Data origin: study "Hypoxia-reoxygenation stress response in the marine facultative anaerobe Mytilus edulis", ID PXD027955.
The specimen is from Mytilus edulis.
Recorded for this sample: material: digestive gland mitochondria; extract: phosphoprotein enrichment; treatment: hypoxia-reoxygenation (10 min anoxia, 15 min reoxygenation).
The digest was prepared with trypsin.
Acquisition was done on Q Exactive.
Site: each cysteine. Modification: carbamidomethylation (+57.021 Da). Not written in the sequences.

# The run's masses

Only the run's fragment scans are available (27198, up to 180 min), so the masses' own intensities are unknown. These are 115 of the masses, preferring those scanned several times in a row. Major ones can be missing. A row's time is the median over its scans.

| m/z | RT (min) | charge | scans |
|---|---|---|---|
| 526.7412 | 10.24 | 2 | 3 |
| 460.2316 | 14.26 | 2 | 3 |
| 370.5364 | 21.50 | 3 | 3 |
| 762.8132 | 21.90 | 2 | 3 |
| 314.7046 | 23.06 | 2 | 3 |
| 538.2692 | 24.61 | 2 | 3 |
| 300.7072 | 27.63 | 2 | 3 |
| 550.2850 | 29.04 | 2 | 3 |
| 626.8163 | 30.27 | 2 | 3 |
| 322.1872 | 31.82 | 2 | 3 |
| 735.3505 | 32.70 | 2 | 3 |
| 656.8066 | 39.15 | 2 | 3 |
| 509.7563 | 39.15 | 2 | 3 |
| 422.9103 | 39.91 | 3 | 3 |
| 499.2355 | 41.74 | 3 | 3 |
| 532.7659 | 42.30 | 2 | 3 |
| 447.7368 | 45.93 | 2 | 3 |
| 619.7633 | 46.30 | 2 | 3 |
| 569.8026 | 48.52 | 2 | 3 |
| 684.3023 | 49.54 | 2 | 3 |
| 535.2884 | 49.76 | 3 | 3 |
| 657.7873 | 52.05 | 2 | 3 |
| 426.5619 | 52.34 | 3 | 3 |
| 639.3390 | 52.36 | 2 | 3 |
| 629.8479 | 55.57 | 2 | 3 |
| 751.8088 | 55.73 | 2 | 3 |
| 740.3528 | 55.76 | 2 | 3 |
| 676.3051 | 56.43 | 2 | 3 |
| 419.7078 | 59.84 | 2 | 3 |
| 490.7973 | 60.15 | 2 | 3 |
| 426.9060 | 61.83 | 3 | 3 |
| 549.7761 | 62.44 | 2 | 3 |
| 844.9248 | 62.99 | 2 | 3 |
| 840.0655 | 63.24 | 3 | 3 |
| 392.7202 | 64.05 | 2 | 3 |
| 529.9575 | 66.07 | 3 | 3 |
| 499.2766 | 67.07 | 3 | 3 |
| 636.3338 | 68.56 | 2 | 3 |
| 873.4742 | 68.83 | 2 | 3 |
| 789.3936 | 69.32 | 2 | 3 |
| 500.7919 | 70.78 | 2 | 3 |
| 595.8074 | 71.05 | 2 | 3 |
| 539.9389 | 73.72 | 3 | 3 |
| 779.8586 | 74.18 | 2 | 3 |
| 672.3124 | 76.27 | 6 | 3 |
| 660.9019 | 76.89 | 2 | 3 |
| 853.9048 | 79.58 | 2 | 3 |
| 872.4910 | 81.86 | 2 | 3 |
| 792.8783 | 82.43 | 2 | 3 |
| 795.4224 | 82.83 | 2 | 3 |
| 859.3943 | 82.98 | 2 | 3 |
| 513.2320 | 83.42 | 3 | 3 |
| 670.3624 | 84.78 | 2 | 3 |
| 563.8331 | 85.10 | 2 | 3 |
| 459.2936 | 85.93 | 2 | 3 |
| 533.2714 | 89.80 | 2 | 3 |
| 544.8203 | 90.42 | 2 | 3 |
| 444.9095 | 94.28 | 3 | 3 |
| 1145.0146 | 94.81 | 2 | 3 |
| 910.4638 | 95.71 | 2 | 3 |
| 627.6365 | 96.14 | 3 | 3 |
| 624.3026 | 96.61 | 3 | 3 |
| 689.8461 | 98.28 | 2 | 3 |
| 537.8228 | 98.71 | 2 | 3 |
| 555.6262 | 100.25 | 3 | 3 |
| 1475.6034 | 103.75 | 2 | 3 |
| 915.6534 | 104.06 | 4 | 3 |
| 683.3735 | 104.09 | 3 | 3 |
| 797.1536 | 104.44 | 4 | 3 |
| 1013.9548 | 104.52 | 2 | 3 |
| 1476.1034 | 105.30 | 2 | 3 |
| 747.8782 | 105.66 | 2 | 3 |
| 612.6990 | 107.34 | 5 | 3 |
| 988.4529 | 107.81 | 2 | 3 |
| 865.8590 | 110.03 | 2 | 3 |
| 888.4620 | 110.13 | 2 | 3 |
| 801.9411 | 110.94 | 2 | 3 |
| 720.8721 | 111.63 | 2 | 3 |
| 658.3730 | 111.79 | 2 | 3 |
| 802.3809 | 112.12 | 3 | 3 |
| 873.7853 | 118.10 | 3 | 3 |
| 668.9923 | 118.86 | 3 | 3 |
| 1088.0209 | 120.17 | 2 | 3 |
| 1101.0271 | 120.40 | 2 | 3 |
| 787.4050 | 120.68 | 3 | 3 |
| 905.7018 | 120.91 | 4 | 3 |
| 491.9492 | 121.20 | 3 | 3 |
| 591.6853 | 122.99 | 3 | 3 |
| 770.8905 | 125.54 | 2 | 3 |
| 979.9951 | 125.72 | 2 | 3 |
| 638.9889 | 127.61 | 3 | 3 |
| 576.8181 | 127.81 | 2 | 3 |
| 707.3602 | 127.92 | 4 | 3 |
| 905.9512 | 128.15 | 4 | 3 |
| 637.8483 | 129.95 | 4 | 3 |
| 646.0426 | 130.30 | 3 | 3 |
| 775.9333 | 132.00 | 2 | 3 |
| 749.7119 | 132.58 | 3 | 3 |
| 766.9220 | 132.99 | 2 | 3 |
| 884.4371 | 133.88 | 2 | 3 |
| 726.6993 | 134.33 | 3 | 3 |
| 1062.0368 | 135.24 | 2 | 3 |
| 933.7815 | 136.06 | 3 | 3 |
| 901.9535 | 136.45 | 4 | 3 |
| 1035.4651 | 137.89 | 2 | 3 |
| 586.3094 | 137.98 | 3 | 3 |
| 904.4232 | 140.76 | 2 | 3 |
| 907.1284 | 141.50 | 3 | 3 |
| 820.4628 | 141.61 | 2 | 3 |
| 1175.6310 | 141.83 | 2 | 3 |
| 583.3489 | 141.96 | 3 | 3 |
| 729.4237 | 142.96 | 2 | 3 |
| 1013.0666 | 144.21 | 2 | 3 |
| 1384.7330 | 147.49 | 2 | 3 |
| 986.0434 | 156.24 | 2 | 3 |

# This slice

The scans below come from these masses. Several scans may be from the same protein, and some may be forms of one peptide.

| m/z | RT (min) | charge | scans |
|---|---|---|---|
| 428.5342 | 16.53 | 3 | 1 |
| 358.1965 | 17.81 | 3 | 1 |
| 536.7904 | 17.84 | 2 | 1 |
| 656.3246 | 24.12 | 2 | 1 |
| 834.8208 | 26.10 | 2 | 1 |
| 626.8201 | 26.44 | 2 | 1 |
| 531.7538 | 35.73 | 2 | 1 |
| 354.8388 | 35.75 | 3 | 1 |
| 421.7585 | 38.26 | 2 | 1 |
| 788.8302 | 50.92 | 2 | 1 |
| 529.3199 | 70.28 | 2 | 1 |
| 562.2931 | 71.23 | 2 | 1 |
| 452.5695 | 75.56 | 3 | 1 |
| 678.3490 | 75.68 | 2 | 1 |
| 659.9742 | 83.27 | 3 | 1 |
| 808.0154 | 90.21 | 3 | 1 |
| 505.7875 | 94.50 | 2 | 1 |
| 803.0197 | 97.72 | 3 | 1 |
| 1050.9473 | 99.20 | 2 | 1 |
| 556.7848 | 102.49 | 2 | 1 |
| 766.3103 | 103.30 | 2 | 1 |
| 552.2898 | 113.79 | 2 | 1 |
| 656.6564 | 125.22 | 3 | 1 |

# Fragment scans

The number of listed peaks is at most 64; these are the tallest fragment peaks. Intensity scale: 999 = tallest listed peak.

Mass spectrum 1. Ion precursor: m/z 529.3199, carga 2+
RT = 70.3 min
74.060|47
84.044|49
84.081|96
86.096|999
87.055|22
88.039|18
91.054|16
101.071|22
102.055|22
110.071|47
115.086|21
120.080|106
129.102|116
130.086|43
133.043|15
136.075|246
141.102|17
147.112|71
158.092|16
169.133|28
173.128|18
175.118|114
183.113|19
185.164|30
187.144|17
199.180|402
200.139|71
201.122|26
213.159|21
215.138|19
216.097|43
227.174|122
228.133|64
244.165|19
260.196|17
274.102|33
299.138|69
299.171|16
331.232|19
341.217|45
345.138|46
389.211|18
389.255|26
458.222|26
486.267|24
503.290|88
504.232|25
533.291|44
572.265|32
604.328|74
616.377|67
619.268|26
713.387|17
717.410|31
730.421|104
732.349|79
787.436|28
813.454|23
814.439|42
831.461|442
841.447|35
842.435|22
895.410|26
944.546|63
Peak assignments:
immonium L/I	86.096
y8	831.461
a2	199.180
b2	227.174
y1-H2O	129.102
immonium K-NH3	84.081
y6	604.328
int IN-CO	200.139
y1	147.112
int IN	228.133
y9	944.546
int ASDA	345.138
b3	341.217
y5	533.291
y1-NH3	130.086
int ASD	274.102
y7	717.410
immonium N	87.055
y3	331.232
immonium D	88.039
y2	260.196
int NIA	299.171
Assignment: IINIASDAIK (strong) or LLTNLNTLR (very weak)
More than one sequence is compatible with the scan.
Protein: RDH12 (MEDL_61285, A0A8S3UV66)

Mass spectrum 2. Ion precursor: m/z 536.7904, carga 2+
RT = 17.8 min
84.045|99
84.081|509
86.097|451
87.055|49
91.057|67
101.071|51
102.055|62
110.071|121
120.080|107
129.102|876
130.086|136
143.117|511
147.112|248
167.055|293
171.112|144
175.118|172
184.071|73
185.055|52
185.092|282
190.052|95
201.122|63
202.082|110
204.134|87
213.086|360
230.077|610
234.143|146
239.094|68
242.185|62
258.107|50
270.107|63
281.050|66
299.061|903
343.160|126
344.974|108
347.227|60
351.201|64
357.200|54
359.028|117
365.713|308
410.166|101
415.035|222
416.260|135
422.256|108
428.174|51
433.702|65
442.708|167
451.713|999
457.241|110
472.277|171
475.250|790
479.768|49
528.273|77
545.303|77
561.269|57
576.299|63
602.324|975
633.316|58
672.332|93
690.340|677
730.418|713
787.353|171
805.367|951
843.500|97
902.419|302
Peak assignments:
y6	602.324
y7	730.418
b2	230.077
immonium K-NH3	84.081
immonium L/I	86.097
y7^2+	365.713
y1	175.118
y4	416.260
b3	343.160
a2	202.082
y8^2+	422.256
immonium E-H2O	84.045
y8	843.500
y5	545.303
b5	528.273
immonium E	102.055
y7-NH3^2+	357.200
int GEA	258.107
a1	87.055
y9^2+	479.768
Assignment: NDIKGEAVAR (very strong)
Protein: RDH12 (MEDL_61285, A0A8S3UV66)

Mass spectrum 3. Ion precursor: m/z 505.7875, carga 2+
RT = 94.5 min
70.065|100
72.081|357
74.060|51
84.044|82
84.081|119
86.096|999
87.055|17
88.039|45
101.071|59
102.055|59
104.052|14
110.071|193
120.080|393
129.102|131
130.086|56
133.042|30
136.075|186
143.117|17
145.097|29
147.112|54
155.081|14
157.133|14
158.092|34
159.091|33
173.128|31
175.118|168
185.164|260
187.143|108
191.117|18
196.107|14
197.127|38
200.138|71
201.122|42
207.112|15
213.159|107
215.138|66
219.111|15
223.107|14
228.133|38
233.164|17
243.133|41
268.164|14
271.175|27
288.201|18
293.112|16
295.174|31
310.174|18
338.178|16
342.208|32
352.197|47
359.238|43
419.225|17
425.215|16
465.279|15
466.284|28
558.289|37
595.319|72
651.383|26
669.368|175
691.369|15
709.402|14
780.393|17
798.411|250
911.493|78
Peak assignments:
immonium L/I	86.096
immonium F	120.080
immonium V	72.081
a2	185.164
y6	798.411
immonium Y	136.075
y5	669.368
y1	175.118
b2	213.159
immonium E-H2O	84.044
y7	911.493
int LE-CO	215.138
immonium E	102.055
y3	359.238
int LE	243.133
y1-NH3	158.092
y2-NH3	271.175
int FA-CO	191.117
y2	288.201
y6-H2O	780.393
int EY	293.112
int FA	219.111
Assignment: VLEYFAIR (very strong)
Protein: Lon protease homolog 2, peroxisomal (MEDL_45460, A0A8S3TQY6)

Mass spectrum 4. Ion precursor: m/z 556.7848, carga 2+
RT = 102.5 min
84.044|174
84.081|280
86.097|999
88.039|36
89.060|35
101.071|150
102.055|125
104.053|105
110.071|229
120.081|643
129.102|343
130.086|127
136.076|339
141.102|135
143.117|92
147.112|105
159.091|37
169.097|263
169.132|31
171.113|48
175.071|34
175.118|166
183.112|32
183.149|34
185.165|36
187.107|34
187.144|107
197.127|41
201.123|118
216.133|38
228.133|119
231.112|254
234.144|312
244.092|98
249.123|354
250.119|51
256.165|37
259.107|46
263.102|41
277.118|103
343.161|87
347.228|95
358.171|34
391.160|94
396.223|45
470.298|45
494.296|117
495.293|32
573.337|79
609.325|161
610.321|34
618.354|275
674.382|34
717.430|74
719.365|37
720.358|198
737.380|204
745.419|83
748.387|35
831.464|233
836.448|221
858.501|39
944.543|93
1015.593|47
Peak assignments:
immonium L/I	86.097
immonium F	120.081
a2	249.123
y1-H2O	129.102
y2	234.144
immonium K-NH3	84.081
y7	836.448
y6	737.380
y6-NH3	720.358
immonium E-H2O	84.044
y5	609.325
immonium Q	101.071
y1-NH3	130.086
a1	102.055
int VQ	228.133
int LS	201.123
y4	494.296
y1	147.112
b2	277.118
int QD	244.092
y3	347.228
int QDF	391.160
int VQD	343.161
b2-H2O	259.107
int DF	263.102
y2-H2O	216.133
y6-H2O	719.365
immonium D	88.039
int LS-H2O	183.112
Assignment: EFVQDFLSK (very strong)
Protein: RDH12 (MEDL_61285, A0A8S3UV66)

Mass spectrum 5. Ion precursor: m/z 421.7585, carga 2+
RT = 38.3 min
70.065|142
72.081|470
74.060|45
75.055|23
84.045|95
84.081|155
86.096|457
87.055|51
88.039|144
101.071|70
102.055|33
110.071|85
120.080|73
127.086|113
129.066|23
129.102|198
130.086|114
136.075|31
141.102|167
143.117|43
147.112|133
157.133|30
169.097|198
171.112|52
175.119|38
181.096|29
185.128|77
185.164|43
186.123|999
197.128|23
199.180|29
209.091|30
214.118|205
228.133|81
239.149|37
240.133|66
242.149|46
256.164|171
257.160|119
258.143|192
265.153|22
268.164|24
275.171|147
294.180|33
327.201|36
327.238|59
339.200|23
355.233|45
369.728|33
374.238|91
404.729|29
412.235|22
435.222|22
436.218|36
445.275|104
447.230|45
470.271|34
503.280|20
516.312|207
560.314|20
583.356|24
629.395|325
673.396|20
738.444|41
Peak assignments:
a2	186.123
immonium V	72.081
immonium L/I	86.096
y6	629.395
y5	516.312
b2	214.118
y1-H2O	129.102
y2-NH3	258.143
int LAA	256.164
immonium K-NH3	84.081
y2	275.171
y1	147.112
y2-H2O	257.160
y1-NH3	130.086
y4	445.275
immonium Q-NH3	84.045
y3	374.238
int VQ	228.133
int LA	185.128
immonium Q	101.071
int AV	171.112
a1	87.055
int AAV	242.149
int VLAA	355.233
int AV-CO	143.117
b3	327.201
int LA-CO	157.133
Assignment: NVLAAVQK (very strong)
Protein: Reticulon-like protein (MEDL_61993, A0A8S3UVX9)

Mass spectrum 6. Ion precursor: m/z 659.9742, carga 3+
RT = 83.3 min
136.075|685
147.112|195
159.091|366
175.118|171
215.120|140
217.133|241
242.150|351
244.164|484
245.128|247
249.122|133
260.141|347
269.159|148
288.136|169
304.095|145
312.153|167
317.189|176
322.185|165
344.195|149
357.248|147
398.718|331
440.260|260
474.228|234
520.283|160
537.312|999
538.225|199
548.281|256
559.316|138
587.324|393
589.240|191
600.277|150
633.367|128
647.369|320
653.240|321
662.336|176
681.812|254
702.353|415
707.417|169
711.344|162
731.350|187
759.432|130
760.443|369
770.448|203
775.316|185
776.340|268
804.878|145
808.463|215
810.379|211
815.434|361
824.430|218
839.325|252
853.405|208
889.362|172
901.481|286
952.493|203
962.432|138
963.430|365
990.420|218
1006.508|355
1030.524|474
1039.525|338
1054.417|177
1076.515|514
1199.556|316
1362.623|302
Peak assignments:
immonium Y	136.075
y6	702.353
y5	587.324
y7	815.434
y9	1039.525
y10	1199.556
y11	1362.623
y11^2+	681.812
a3	245.128
y14^2+	853.405
y8	952.493
y12^2+	731.350
y1	175.118
y10^2+	600.277
int PFV	344.195
y13^2+	804.878
Assignment: TGNPFVYCSHLDLGNQR (strong)
Protein: RDH12 (MEDL_61285, A0A8S3UV66)

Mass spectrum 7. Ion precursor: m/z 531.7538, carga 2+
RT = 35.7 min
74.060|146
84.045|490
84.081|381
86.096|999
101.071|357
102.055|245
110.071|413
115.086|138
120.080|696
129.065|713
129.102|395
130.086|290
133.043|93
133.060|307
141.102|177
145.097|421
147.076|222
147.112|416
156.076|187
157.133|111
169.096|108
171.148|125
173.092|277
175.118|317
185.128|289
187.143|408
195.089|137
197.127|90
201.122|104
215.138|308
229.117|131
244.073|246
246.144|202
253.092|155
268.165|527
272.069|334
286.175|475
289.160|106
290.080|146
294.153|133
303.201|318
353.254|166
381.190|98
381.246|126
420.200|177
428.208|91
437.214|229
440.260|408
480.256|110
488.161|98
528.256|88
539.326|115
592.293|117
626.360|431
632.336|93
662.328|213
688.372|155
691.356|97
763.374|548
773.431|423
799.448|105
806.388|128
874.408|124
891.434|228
Peak assignments:
immonium F	120.080
immonium E-H2O	84.045
y3-NH3	286.175
y6	626.360
y7	773.431
y1	147.112
immonium H	110.071
y4	440.260
y1-H2O	129.102
immonium K-NH3	84.081
b2-H2O	272.069
y3	303.201
y1-NH3	130.086
a1	102.055
b2	290.080
int VHG	294.153
y5	539.326
int SVHG	381.190
immonium C(cam)	133.043
Assignment: ECFSVHGVK (very strong)
Protein: LMAN2 (MEDL_34638, A0A8S3SWR3)

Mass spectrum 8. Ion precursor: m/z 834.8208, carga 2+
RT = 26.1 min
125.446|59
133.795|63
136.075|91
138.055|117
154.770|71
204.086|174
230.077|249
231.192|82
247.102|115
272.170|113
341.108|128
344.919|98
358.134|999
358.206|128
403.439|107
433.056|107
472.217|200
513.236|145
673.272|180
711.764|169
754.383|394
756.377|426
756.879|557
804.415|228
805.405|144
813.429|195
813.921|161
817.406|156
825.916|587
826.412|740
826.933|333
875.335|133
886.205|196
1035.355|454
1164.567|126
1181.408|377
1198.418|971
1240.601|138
Peak assignments:
b3	358.134
y9	1198.418
y8	1035.355
y9-NH3	1181.408
b2	230.077
y5	673.272
y11-NH3^2+	711.764
y4	513.236
y7	875.335
b3-NH3	341.108
immonium Y	136.075
Assignment: NDQIYCSDCHDNK (very strong)
Protein: Four and a half LIM domains protein 5,Four and a half LIM domains protein 1,Four and a half LIM domains protein 2,Four and a half LIM domains protein 3,Protein espinas (MEDL_12719, A0A8S3QQN0)

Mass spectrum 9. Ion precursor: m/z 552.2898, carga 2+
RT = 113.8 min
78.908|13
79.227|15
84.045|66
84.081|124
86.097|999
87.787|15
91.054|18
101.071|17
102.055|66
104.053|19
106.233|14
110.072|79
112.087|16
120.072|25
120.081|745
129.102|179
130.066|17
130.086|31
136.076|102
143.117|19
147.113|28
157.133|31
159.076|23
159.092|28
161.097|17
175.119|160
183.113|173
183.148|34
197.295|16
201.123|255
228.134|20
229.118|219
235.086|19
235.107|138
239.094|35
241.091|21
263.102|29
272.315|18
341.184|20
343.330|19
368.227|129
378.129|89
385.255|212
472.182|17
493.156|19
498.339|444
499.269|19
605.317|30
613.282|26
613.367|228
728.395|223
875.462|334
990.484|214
Peak assignments:
immonium L/I	86.097
immonium F	120.081
y4	498.339
y7	875.462
a2	201.123
y5	613.367
y6	728.395
b2	229.118
y8	990.484
y3	385.255
y1	175.119
int DF-CO	235.107
y3-NH3	368.227
int DFD	378.129
int DF	263.102
int DFDD	493.156
immonium R-NH3	112.087
Assignment: LDFDDLPLR (very strong)
Protein: RDH12 (MEDL_61285, A0A8S3UV66)

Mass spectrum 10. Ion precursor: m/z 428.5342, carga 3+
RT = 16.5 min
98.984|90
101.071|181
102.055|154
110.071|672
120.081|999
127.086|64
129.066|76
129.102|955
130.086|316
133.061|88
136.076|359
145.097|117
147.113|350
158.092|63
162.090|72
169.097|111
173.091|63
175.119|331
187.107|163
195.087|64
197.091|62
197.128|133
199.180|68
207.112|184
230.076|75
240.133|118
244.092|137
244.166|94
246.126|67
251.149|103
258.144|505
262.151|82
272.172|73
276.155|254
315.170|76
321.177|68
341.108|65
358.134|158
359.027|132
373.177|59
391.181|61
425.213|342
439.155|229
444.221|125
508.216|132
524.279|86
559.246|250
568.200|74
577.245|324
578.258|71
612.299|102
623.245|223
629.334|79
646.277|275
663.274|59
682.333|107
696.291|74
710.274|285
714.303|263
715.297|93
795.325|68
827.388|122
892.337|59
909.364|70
Peak assignments:
y1-H2O	129.102
immonium H	110.071
y2-H2O	258.144
y1	147.113
y5	577.245
y1-NH3	130.086
y6	714.303
y2	276.155
int HGED	439.155
immonium Q	101.071
int NDQ	358.134
immonium E	102.055
y7	827.388
y6-H2O	696.291
b2-NH3	197.091
y3	391.181
Assignment: VNDQLHGEDEK (very strong)
Protein: Innexin (inx, A0A8S3PTP2)

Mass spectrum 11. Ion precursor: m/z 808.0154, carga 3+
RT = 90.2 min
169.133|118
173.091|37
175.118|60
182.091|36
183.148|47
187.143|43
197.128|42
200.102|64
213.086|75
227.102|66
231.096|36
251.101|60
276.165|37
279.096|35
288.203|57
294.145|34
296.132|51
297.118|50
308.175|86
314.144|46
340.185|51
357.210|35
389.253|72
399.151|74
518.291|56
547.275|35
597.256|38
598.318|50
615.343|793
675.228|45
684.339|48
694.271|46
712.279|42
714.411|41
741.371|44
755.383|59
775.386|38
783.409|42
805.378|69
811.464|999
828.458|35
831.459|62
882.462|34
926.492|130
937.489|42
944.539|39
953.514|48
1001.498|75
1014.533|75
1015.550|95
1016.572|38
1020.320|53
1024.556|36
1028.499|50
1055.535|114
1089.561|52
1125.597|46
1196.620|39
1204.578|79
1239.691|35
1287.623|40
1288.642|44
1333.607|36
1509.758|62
Peak assignments:
y7	811.464
y5	615.343
y8	926.492
int PV-CO	169.133
y5^2+	308.175
y10	1204.578
int PD	213.086
int PDAD	399.151
y3	389.253
int PE	227.102
b2	200.102
int DY-CO	251.101
y1	175.118
y4	518.291
y9	1089.561
int PEI	340.185
b3-H2O	296.132
y5-NH3	598.318
b3-NH3	297.118
b7-H2O	694.271
b3	314.144
int PDADM(ox)E	675.228
b7	712.279
int PV	197.128
y6	714.411
b6	597.256
y2	276.165
b2-H2O	182.091
int ET	231.096
int DY	279.096
Assignment: QANPDADM(ox)ETEDYDPVPEITR (very strong)
Protein: VCP (MEDL_2453, A0A8S3PZ30)

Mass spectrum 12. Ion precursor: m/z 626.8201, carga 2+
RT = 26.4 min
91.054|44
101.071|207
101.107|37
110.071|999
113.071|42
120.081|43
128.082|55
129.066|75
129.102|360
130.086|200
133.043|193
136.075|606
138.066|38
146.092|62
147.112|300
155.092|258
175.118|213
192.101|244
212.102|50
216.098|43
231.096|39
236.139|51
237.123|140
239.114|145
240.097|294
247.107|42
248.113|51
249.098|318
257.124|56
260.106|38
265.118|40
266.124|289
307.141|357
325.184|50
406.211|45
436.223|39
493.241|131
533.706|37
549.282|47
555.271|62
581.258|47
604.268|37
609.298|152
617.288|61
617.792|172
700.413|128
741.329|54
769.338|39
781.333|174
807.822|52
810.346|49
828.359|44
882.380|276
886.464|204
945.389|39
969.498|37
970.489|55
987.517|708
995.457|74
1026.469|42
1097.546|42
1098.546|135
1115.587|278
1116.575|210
Peak assignments:
immonium H	110.071
y9	987.517
b2-NH3	249.098
b2	266.124
y10	1115.587
y1	175.118
immonium Q	101.071
y8	886.464
y10-NH3	1098.546
y6	700.413
y9-NH3	970.489
b2-H2O	248.113
y10-H2O^2+	549.282
y9-H2O	969.498
Assignment: HQTGENLGLQR (very strong)
Protein: PH domain-containing protein (MEDL_19088, A0A8S3R9X6)
Apparently also in the isolation window: QQITCQSVCK [z=2] - y1 147.112, b2 257.124, y2 307.141, y3 406.211, y4 493.241, y6 781.333, y7 882.380, y8 995.457

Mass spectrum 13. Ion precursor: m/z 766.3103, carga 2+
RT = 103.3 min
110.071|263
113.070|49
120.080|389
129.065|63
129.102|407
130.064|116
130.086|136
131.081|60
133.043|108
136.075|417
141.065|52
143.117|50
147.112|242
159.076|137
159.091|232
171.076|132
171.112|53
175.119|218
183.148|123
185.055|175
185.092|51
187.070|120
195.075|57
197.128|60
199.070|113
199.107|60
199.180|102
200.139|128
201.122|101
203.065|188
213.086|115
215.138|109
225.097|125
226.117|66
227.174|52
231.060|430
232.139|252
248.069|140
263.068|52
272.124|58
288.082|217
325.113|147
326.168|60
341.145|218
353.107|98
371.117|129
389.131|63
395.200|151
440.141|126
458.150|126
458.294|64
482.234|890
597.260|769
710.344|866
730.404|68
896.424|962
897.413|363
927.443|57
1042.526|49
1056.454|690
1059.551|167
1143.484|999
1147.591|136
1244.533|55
Peak assignments:
y9	1143.484
y7	896.424
y4	482.234
y6	710.344
y5	597.260
y8	1056.454
b2	231.060
immonium Y	136.075
y2	232.139
immonium W	159.091
y1	175.119
b3	288.082
a2	203.065
y3	395.200
int SC	248.069
int GT	159.076
b4-H2O	371.117
b5-H2O	458.150
immonium C(cam)	133.043
b4	389.131
int GT-CO	131.081
y10	1244.533
int GT-H2O	141.065
Assignment: DDGTSCWLDSYGR (very strong)
Protein: Uncharacterized protein (MEDL_14503, A0A8S3QVJ5)

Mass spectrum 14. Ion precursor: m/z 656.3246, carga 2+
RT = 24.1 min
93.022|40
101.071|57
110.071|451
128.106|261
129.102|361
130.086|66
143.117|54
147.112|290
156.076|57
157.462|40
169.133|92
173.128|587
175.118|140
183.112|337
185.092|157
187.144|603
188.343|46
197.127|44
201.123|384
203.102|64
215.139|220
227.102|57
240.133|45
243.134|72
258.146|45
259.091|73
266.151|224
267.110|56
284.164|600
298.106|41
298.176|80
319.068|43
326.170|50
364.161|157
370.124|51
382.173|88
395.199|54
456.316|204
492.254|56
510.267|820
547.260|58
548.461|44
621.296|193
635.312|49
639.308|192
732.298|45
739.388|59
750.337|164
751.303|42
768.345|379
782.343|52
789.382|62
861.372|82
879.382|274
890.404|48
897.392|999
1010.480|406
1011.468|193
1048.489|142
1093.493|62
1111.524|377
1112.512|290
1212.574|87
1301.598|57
Peak assignments:
y7	897.392
y4	510.267
int TI-CO	187.144
a2	173.128
immonium H	110.071
y8	1010.480
b2	201.123
y6	768.345
y9	1111.524
y1-H2O	129.102
b2-H2O	183.112
y1	147.112
y7-H2O	879.382
int TI	215.139
y5-H2O	621.296
y5	639.308
y6-H2O	750.337
int PEH	364.161
int TT-H2O	185.092
y10	1212.574
int EE	259.091
int IE	243.134
y1-NH3	130.086
int TT	203.102
y9-H2O^2+	547.260
int EP	227.102
y4-H2O	492.254
int EH	267.110
y3-H2O	395.199
int TI-H2O	197.127
Assignment: VTTIEEEPEHK (very strong)
Protein: Reticulon-like protein (MEDL_61993, A0A8S3UVX9)

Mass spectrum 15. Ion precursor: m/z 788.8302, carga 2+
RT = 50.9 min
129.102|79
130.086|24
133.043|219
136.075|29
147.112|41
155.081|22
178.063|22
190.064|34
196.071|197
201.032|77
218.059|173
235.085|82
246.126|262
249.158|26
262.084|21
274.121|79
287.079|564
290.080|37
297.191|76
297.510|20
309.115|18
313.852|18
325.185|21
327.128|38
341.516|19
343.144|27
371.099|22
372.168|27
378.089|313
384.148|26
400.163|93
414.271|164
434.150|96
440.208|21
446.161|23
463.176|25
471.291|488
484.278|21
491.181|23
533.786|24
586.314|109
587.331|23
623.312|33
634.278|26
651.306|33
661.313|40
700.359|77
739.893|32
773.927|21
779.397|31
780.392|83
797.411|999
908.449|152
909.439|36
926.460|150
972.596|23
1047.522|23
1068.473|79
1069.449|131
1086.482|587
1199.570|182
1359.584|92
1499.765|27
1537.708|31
Peak assignments:
y8	797.411
y10	1086.482
y5	471.291
b3	378.089
int CI-CO	246.126
immonium C(cam)	133.043
y11	1199.570
b2	218.059
y4	414.271
y9-H2O	908.449
y9	926.460
y10-NH3	1069.449
y6	586.314
int CCI	434.150
y12	1359.584
y8-NH3	780.392
int CI	274.121
y10-H2O	1068.473
y1-H2O	129.102
y7	700.359
y1	147.112
int PND	327.128
int CE	290.080
y9-NH3	909.439
a2	190.064
y8-H2O	779.397
int PNDG	384.148
y1-NH3	130.086
int GP	155.081
int CE-CO	262.084
int GPGI	325.185
Assignment: GCCICEPNDGPGIK (very strong)
Protein: Uncharacterized protein (MEDL_14503, A0A8S3QVJ5)

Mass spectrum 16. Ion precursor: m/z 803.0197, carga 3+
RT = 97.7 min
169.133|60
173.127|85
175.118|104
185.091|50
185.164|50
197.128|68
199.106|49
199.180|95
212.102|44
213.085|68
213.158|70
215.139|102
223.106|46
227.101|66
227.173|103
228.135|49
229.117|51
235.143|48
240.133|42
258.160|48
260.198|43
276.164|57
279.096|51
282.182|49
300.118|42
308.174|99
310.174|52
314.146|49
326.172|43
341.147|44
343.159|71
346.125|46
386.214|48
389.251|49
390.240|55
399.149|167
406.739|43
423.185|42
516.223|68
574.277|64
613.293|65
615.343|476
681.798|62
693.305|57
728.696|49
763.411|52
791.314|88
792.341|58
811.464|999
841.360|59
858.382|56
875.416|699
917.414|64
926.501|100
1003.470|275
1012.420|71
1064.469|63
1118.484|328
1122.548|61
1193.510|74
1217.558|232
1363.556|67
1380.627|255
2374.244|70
Peak assignments:
y7	811.464
y5	615.343
int PDAD	399.149
y1	175.118
y8	926.501
y5^2+	308.174
y2	276.164
y3	389.251
b3	314.146
y2-H2O	258.160
int TED	346.125
int VPE	326.172
Assignment: QANPDADMETEDYDPVPEITR picked at isotope +1 (strong)
Protein: VCP (MEDL_2453, A0A8S3PZ30)

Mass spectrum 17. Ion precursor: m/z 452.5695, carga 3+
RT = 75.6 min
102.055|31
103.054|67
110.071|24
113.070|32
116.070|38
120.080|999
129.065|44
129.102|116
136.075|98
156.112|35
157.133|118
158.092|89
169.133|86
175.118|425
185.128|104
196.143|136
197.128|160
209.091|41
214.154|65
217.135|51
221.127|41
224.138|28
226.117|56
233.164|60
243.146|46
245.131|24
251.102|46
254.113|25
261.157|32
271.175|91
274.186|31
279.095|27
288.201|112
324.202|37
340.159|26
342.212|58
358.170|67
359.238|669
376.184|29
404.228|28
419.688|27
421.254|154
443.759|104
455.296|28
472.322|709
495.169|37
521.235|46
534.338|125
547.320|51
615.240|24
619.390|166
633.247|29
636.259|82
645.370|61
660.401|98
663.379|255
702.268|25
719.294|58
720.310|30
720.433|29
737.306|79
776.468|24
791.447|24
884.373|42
Peak assignments:
immonium F	120.080
y4	472.322
y3	359.238
y1	175.118
y5	619.390
int IA-CO	157.133
y2	288.201
int IA	185.128
immonium Y	136.075
y2-NH3	271.175
y1-NH3	158.092
b5	636.259
b6	737.306
b3	358.170
int FI-CO	233.164
b6-H2O	719.294
y3-NH3	342.212
b2-NH3	226.117
int DY-CO	251.102
b4	521.235
b2	243.146
b7	884.373
int DYDT	495.169
b2-H2O^2+	113.070
int FI	261.157
y6	720.433
y4-NH3	455.296
int DY	279.095
b3-H2O	340.159
Assignment: NKDYDTFIAIR (very strong)
Protein: LMAN2 (MEDL_34638, A0A8S3SWR3)
Apparently also in the isolation window: QIEIFVR [z=2] - y2 274.186, y3 421.254, y4 534.338, y5 663.379, y6 776.468

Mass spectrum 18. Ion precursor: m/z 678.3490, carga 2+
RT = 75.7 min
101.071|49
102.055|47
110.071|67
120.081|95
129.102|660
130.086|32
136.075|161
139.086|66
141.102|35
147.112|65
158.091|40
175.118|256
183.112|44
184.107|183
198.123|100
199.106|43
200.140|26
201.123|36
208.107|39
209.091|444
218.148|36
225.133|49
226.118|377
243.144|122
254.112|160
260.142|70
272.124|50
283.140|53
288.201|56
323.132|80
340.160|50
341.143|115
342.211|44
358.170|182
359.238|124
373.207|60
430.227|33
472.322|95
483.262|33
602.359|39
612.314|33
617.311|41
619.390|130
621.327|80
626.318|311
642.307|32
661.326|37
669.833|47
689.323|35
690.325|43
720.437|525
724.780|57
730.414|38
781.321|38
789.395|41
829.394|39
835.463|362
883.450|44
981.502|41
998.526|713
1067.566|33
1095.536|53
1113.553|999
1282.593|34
Same neutral mass as scan 17, at another charge and at about the same time. Recurring here: that scan's b2, b3, y1, y2, y3, y4, y5 and y6.
Peak assignments:
y9	1113.553
y8	998.526
y6	720.437
b2-NH3	226.118
y7	835.463
y1	175.118
b3	358.170
immonium Y	136.075
y5	619.390
y3	359.238
b2	243.144
b3-NH3	341.143
y4	472.322
immonium F	120.081
y10^2+	621.327
y2	288.201
y9-H2O	1095.536
b3-H2O	340.160
b2-H2O	225.133
precursor-NH3^2+	669.833
y3-NH3	342.211
y8-NH3	981.502
y1-NH3	158.091
y5-NH3	602.359
Assignment: NKDYDTFIAIR (very strong)
Protein: LMAN2 (MEDL_34638, A0A8S3SWR3)

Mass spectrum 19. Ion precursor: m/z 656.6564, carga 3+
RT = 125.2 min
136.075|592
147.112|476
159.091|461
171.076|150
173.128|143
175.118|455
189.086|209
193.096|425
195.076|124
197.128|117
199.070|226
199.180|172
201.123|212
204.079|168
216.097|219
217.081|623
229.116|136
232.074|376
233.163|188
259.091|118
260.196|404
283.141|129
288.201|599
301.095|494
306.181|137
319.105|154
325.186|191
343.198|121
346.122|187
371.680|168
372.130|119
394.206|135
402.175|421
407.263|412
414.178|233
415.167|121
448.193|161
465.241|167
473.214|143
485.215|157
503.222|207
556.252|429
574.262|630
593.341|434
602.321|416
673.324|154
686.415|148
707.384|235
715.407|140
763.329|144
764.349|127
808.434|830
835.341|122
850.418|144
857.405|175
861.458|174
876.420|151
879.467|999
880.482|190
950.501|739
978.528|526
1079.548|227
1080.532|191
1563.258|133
Peak assignments:
y7	879.467
y6	808.434
y8	950.501
b6	574.262
int SE	217.081
b3-H2O	301.095
y1	147.112
immonium W	159.091
y4	593.341
b6-H2O	556.252
int TNW	402.175
y3	407.263
y2	260.196
b2	232.074
y5	707.384
b4-H2O	414.178
y9	1079.548
int SE-H2O	199.070
int TN	216.097
int SI	201.123
int SE-CO	189.086
b5	503.222
int SEE	346.122
y7-H2O	861.458
a2	204.079
int NWF	448.193
b5-H2O	485.215
b3	319.105
b7	673.324
int SI-CO	173.128
int ATNW	473.214
int ASIA	343.198
int EE	259.091
Assignment: CASIAAVSEEAATNWFIK (very strong)
Protein: NADH dehydrogenase [ubiquinone] 1 beta subcomplex subunit 10 (MEDL_31146, A0A8S3SAQ3)
Apparently also in the isolation window: KNNYQDIINM(ox)IAQDIR [z=3] - y1 175.118, y2 288.201, y5 602.321, y6 715.407, b6 763.329, b7 876.420

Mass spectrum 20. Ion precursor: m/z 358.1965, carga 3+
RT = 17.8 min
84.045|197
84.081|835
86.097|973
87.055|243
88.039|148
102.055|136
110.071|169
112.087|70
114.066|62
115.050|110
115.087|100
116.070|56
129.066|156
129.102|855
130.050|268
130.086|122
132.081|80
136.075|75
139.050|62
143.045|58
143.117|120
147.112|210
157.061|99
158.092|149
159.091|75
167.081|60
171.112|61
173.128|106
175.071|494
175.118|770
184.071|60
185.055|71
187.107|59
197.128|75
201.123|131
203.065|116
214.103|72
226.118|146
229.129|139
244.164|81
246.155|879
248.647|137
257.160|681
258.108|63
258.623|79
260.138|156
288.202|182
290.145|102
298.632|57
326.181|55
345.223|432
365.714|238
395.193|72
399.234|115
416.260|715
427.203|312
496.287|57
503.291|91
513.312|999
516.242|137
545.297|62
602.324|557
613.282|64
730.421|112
Same neutral mass as scan 2, in a different charge state and at about the same time. Shared peaks include that scan's y1, y4, y5, y6, y7 and y7^2+.
Peak assignments:
immonium L/I	86.097
y2	246.155
immonium K-NH3	84.081
y1	175.118
y4	416.260
y6	602.324
y3	345.223
a1	87.055
y7^2+	365.714
immonium E-H2O	84.045
y1-NH3	158.092
immonium D	88.039
y2-NH3	229.129
immonium E	102.055
y4-NH3	399.234
y7	730.421
immonium R-NH3	112.087
int GEA	258.108
y5	545.297
Assignment: NDIKGEAVAR (very strong)
Protein: RDH12 (MEDL_61285, A0A8S3UV66)

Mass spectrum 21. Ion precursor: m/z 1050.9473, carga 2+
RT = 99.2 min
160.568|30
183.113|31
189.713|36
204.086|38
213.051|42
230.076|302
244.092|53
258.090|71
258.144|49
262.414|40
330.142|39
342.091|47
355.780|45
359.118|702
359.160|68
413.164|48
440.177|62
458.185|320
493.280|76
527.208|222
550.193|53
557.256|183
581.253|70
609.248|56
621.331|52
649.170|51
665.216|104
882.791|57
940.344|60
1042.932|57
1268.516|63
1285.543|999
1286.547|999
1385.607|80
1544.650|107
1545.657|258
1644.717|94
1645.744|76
Peak assignments:
y10	1285.543
y10 M+1	1286.547
b3	359.118
b4	458.185
b2	230.076
b5	557.256
y12	1544.650
int PCYED	665.216
y4	493.280
int PC	258.090
y10-NH3	1268.516
b4-H2O	440.177
int NE	244.092
int PCYE	550.193
y5	621.331
y2-NH3	258.144
b3-NH3	342.091
b2-NH3	213.051
Assignment: DNEVVCVPCYEDQFAQK (strong)
Protein: Four and a half LIM domains protein 5,Four and a half LIM domains protein 1,Four and a half LIM domains protein 2,Four and a half LIM domains protein 3,Protein espinas (MEDL_12719, A0A8S3QQN0)

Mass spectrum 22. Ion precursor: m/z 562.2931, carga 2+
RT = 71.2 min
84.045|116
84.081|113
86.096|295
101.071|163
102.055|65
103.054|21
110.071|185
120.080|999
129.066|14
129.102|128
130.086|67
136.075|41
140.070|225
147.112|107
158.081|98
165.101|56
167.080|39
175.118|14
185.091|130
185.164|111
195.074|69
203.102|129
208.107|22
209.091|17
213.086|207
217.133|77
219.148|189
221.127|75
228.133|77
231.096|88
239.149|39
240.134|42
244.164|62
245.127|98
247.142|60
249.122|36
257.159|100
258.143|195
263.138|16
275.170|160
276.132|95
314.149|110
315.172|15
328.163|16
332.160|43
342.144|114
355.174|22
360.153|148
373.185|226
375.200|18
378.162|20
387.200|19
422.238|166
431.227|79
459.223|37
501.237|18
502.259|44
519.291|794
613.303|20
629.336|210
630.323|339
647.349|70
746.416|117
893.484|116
Peak assignments:
immonium F	120.080
y4	519.291
y5-NH3	630.323
int QPF	373.185
b2-H2O	213.086
y2-NH3	258.143
int FV-CO	219.148
y3	422.238
immonium Q	101.071
y2	275.170
b3-H2O	360.153
a2	203.102
y1-H2O	129.102
y6	746.416
immonium E-H2O	84.045
y7	893.484
immonium K-NH3	84.081
y1	147.112
y2-H2O	257.159
int PF	245.127
int FQ	276.132
b2	231.096
int VQ	228.133
int PF-CO	217.133
int TF-CO	221.127
y5	647.349
y1-NH3	130.086
a1	102.055
int FV	247.142
y4-NH3	502.259
b4-H2O	459.223
int TF	249.122
b3	378.162
int FVQ	375.200
Assignment: ETFVQPFQK (very strong)
Protein: NADH dehydrogenase [ubiquinone] 1 beta subcomplex subunit 10 (MEDL_31146, A0A8S3SAQ3)

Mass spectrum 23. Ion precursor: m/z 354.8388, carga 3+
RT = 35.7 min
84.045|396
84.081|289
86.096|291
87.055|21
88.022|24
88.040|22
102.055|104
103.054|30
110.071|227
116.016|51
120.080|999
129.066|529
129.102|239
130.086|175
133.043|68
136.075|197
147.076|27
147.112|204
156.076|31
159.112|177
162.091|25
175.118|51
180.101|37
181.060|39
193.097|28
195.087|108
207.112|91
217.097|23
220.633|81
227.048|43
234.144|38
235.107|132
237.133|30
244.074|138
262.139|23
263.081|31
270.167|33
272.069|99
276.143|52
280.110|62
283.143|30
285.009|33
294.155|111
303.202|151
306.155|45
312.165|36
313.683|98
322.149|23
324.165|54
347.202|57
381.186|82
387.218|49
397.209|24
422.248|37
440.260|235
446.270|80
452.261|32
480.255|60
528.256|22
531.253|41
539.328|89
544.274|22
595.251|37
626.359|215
The same neutral mass as scan 7, in a different charge state and at about the same time. Shared peaks include scan 7's y1, y3, y4, y5 and y6.
Peak assignments:
immonium F	120.080
immonium E-H2O	84.045
immonium K-NH3	84.081
y1-H2O	129.102
y4	440.260
immonium H	110.071
y6	626.359
y1	147.112
y1-NH3	130.086
y3	303.202
int VHG	294.155
a1	102.055
b2-H2O	272.069
y6^2+	313.683
y5	539.328
int SVHG	381.186
y4^2+	220.633
immonium C(cam)	133.043
int SVH	324.165
y7^2+	387.218
int SVH-H2O	306.155
y4-H2O	422.248
y5^2+	270.167
Assignment: ECFSVHGVK (very strong)
Protein: LMAN2 (MEDL_34638, A0A8S3SWR3)

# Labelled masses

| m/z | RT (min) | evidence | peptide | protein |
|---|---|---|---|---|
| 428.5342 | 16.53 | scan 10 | VNDQLHGEDEK | inx |
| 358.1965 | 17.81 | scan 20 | NDIKGEAVAR | RDH12 (A0A8S3UV66) |
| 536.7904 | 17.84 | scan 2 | NDIKGEAVAR | RDH12 (A0A8S3UV66) |
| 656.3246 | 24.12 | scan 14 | VTTIEEEPEHK | Reticulon-like protein (A0A8S3UVX9) |
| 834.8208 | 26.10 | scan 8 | NDQIYCSDCHDNK | Four and a half LIM domains protein 5,Four and a half LIM domains protein 1,Four and a half LIM domains protein 2,Four and a half LIM domains protein 3,Protein espinas (A0A8S3QQN0) |
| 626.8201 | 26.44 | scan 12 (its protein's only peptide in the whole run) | HQTGENLGLQR | PH domain-containing protein (A0A8S3R9X6) (rests on one peptide) |
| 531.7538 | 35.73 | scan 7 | ECFSVHGVK | LMAN2 (A0A8S3SWR3) |
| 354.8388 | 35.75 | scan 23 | ECFSVHGVK | LMAN2 (A0A8S3SWR3) |
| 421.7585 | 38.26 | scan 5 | NVLAAVQK | Reticulon-like protein (A0A8S3UVX9) |
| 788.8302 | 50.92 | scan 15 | GCCICEPNDGPGIK | Uncharacterized protein (A0A8S3QVJ5) |
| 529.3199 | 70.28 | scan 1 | IINIASDAIK | RDH12 (A0A8S3UV66) |
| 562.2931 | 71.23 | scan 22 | ETFVQPFQK | NADH dehydrogenase [ubiquinone] 1 beta subcomplex subunit 10 (A0A8S3SAQ3) |
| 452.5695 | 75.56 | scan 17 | NKDYDTFIAIR | LMAN2 (A0A8S3SWR3) |
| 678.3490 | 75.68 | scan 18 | NKDYDTFIAIR | LMAN2 (A0A8S3SWR3) |
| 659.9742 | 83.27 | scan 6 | TGNPFVYCSHLDLGNQR | RDH12 (A0A8S3UV66) |
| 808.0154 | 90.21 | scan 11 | QANPDADM(ox)ETEDYDPVPEITR | VCP (A0A8S3PZ30) |
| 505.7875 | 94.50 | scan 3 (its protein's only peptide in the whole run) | VLEYFAIR | Lon protease homolog 2, peroxisomal (A0A8S3TQY6) (rests on one peptide) |
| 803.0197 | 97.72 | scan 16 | QANPDADMETEDYDPVPEITR picked at isotope +1 | VCP (A0A8S3PZ30) |
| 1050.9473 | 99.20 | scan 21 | DNEVVCVPCYEDQFAQK | Four and a half LIM domains protein 5,Four and a half LIM domains protein 1,Four and a half LIM domains protein 2,Four and a half LIM domains protein 3,Protein espinas (A0A8S3QQN0) |
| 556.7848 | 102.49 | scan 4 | EFVQDFLSK | RDH12 (A0A8S3UV66) |
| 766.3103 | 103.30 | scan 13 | DDGTSCWLDSYGR | Uncharacterized protein (A0A8S3QVJ5) |
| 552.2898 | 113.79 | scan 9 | LDFDDLPLR | RDH12 (A0A8S3UV66) |
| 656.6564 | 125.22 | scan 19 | CASIAAVSEEAATNWFIK | NADH dehydrogenase [ubiquinone] 1 beta subcomplex subunit 10 (A0A8S3SAQ3) |

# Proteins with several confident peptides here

- Scans 1, 2, 4, 6, 9 and 20: 5 peptides of RDH12 (MEDL_61285, A0A8S3UV66). These scans cover residues 32-41, 47-63, 67-75, 129-138 and 142-150 of its 301 residues.
- Scans 5 and 14: 2 peptides of Reticulon-like protein (MEDL_61993, A0A8S3UVX9). These scans cover residues 150-160 and 216-223 of its 301 residues.
- Scans 7, 17, 18 and 23: 2 peptides of LMAN2 (MEDL_34638, A0A8S3SWR3). These scans cover residues 188-198 and 218-226 of its 333 residues.
- Scans 8 and 21: 2 peptides of Four and a half LIM domains protein 5,Four and a half LIM domains protein 1,Four and a half LIM domains protein 2,Four and a half LIM domains protein 3,Protein espinas (MEDL_12719, A0A8S3QQN0). These scans cover residues 416-428 and 477-493 of its 610 residues.
- Scans 13 and 15: 2 peptides of Uncharacterized protein (MEDL_14503, A0A8S3QVJ5). These scans cover residues 82-94 and 234-247 of its 287 residues.
- Scans 19 and 22: 2 peptides of NADH dehydrogenase [ubiquinone] 1 beta subcomplex subunit 10 (MEDL_31146, A0A8S3SAQ3). These scans cover residues 32-40 and 106-123 of its 155 residues.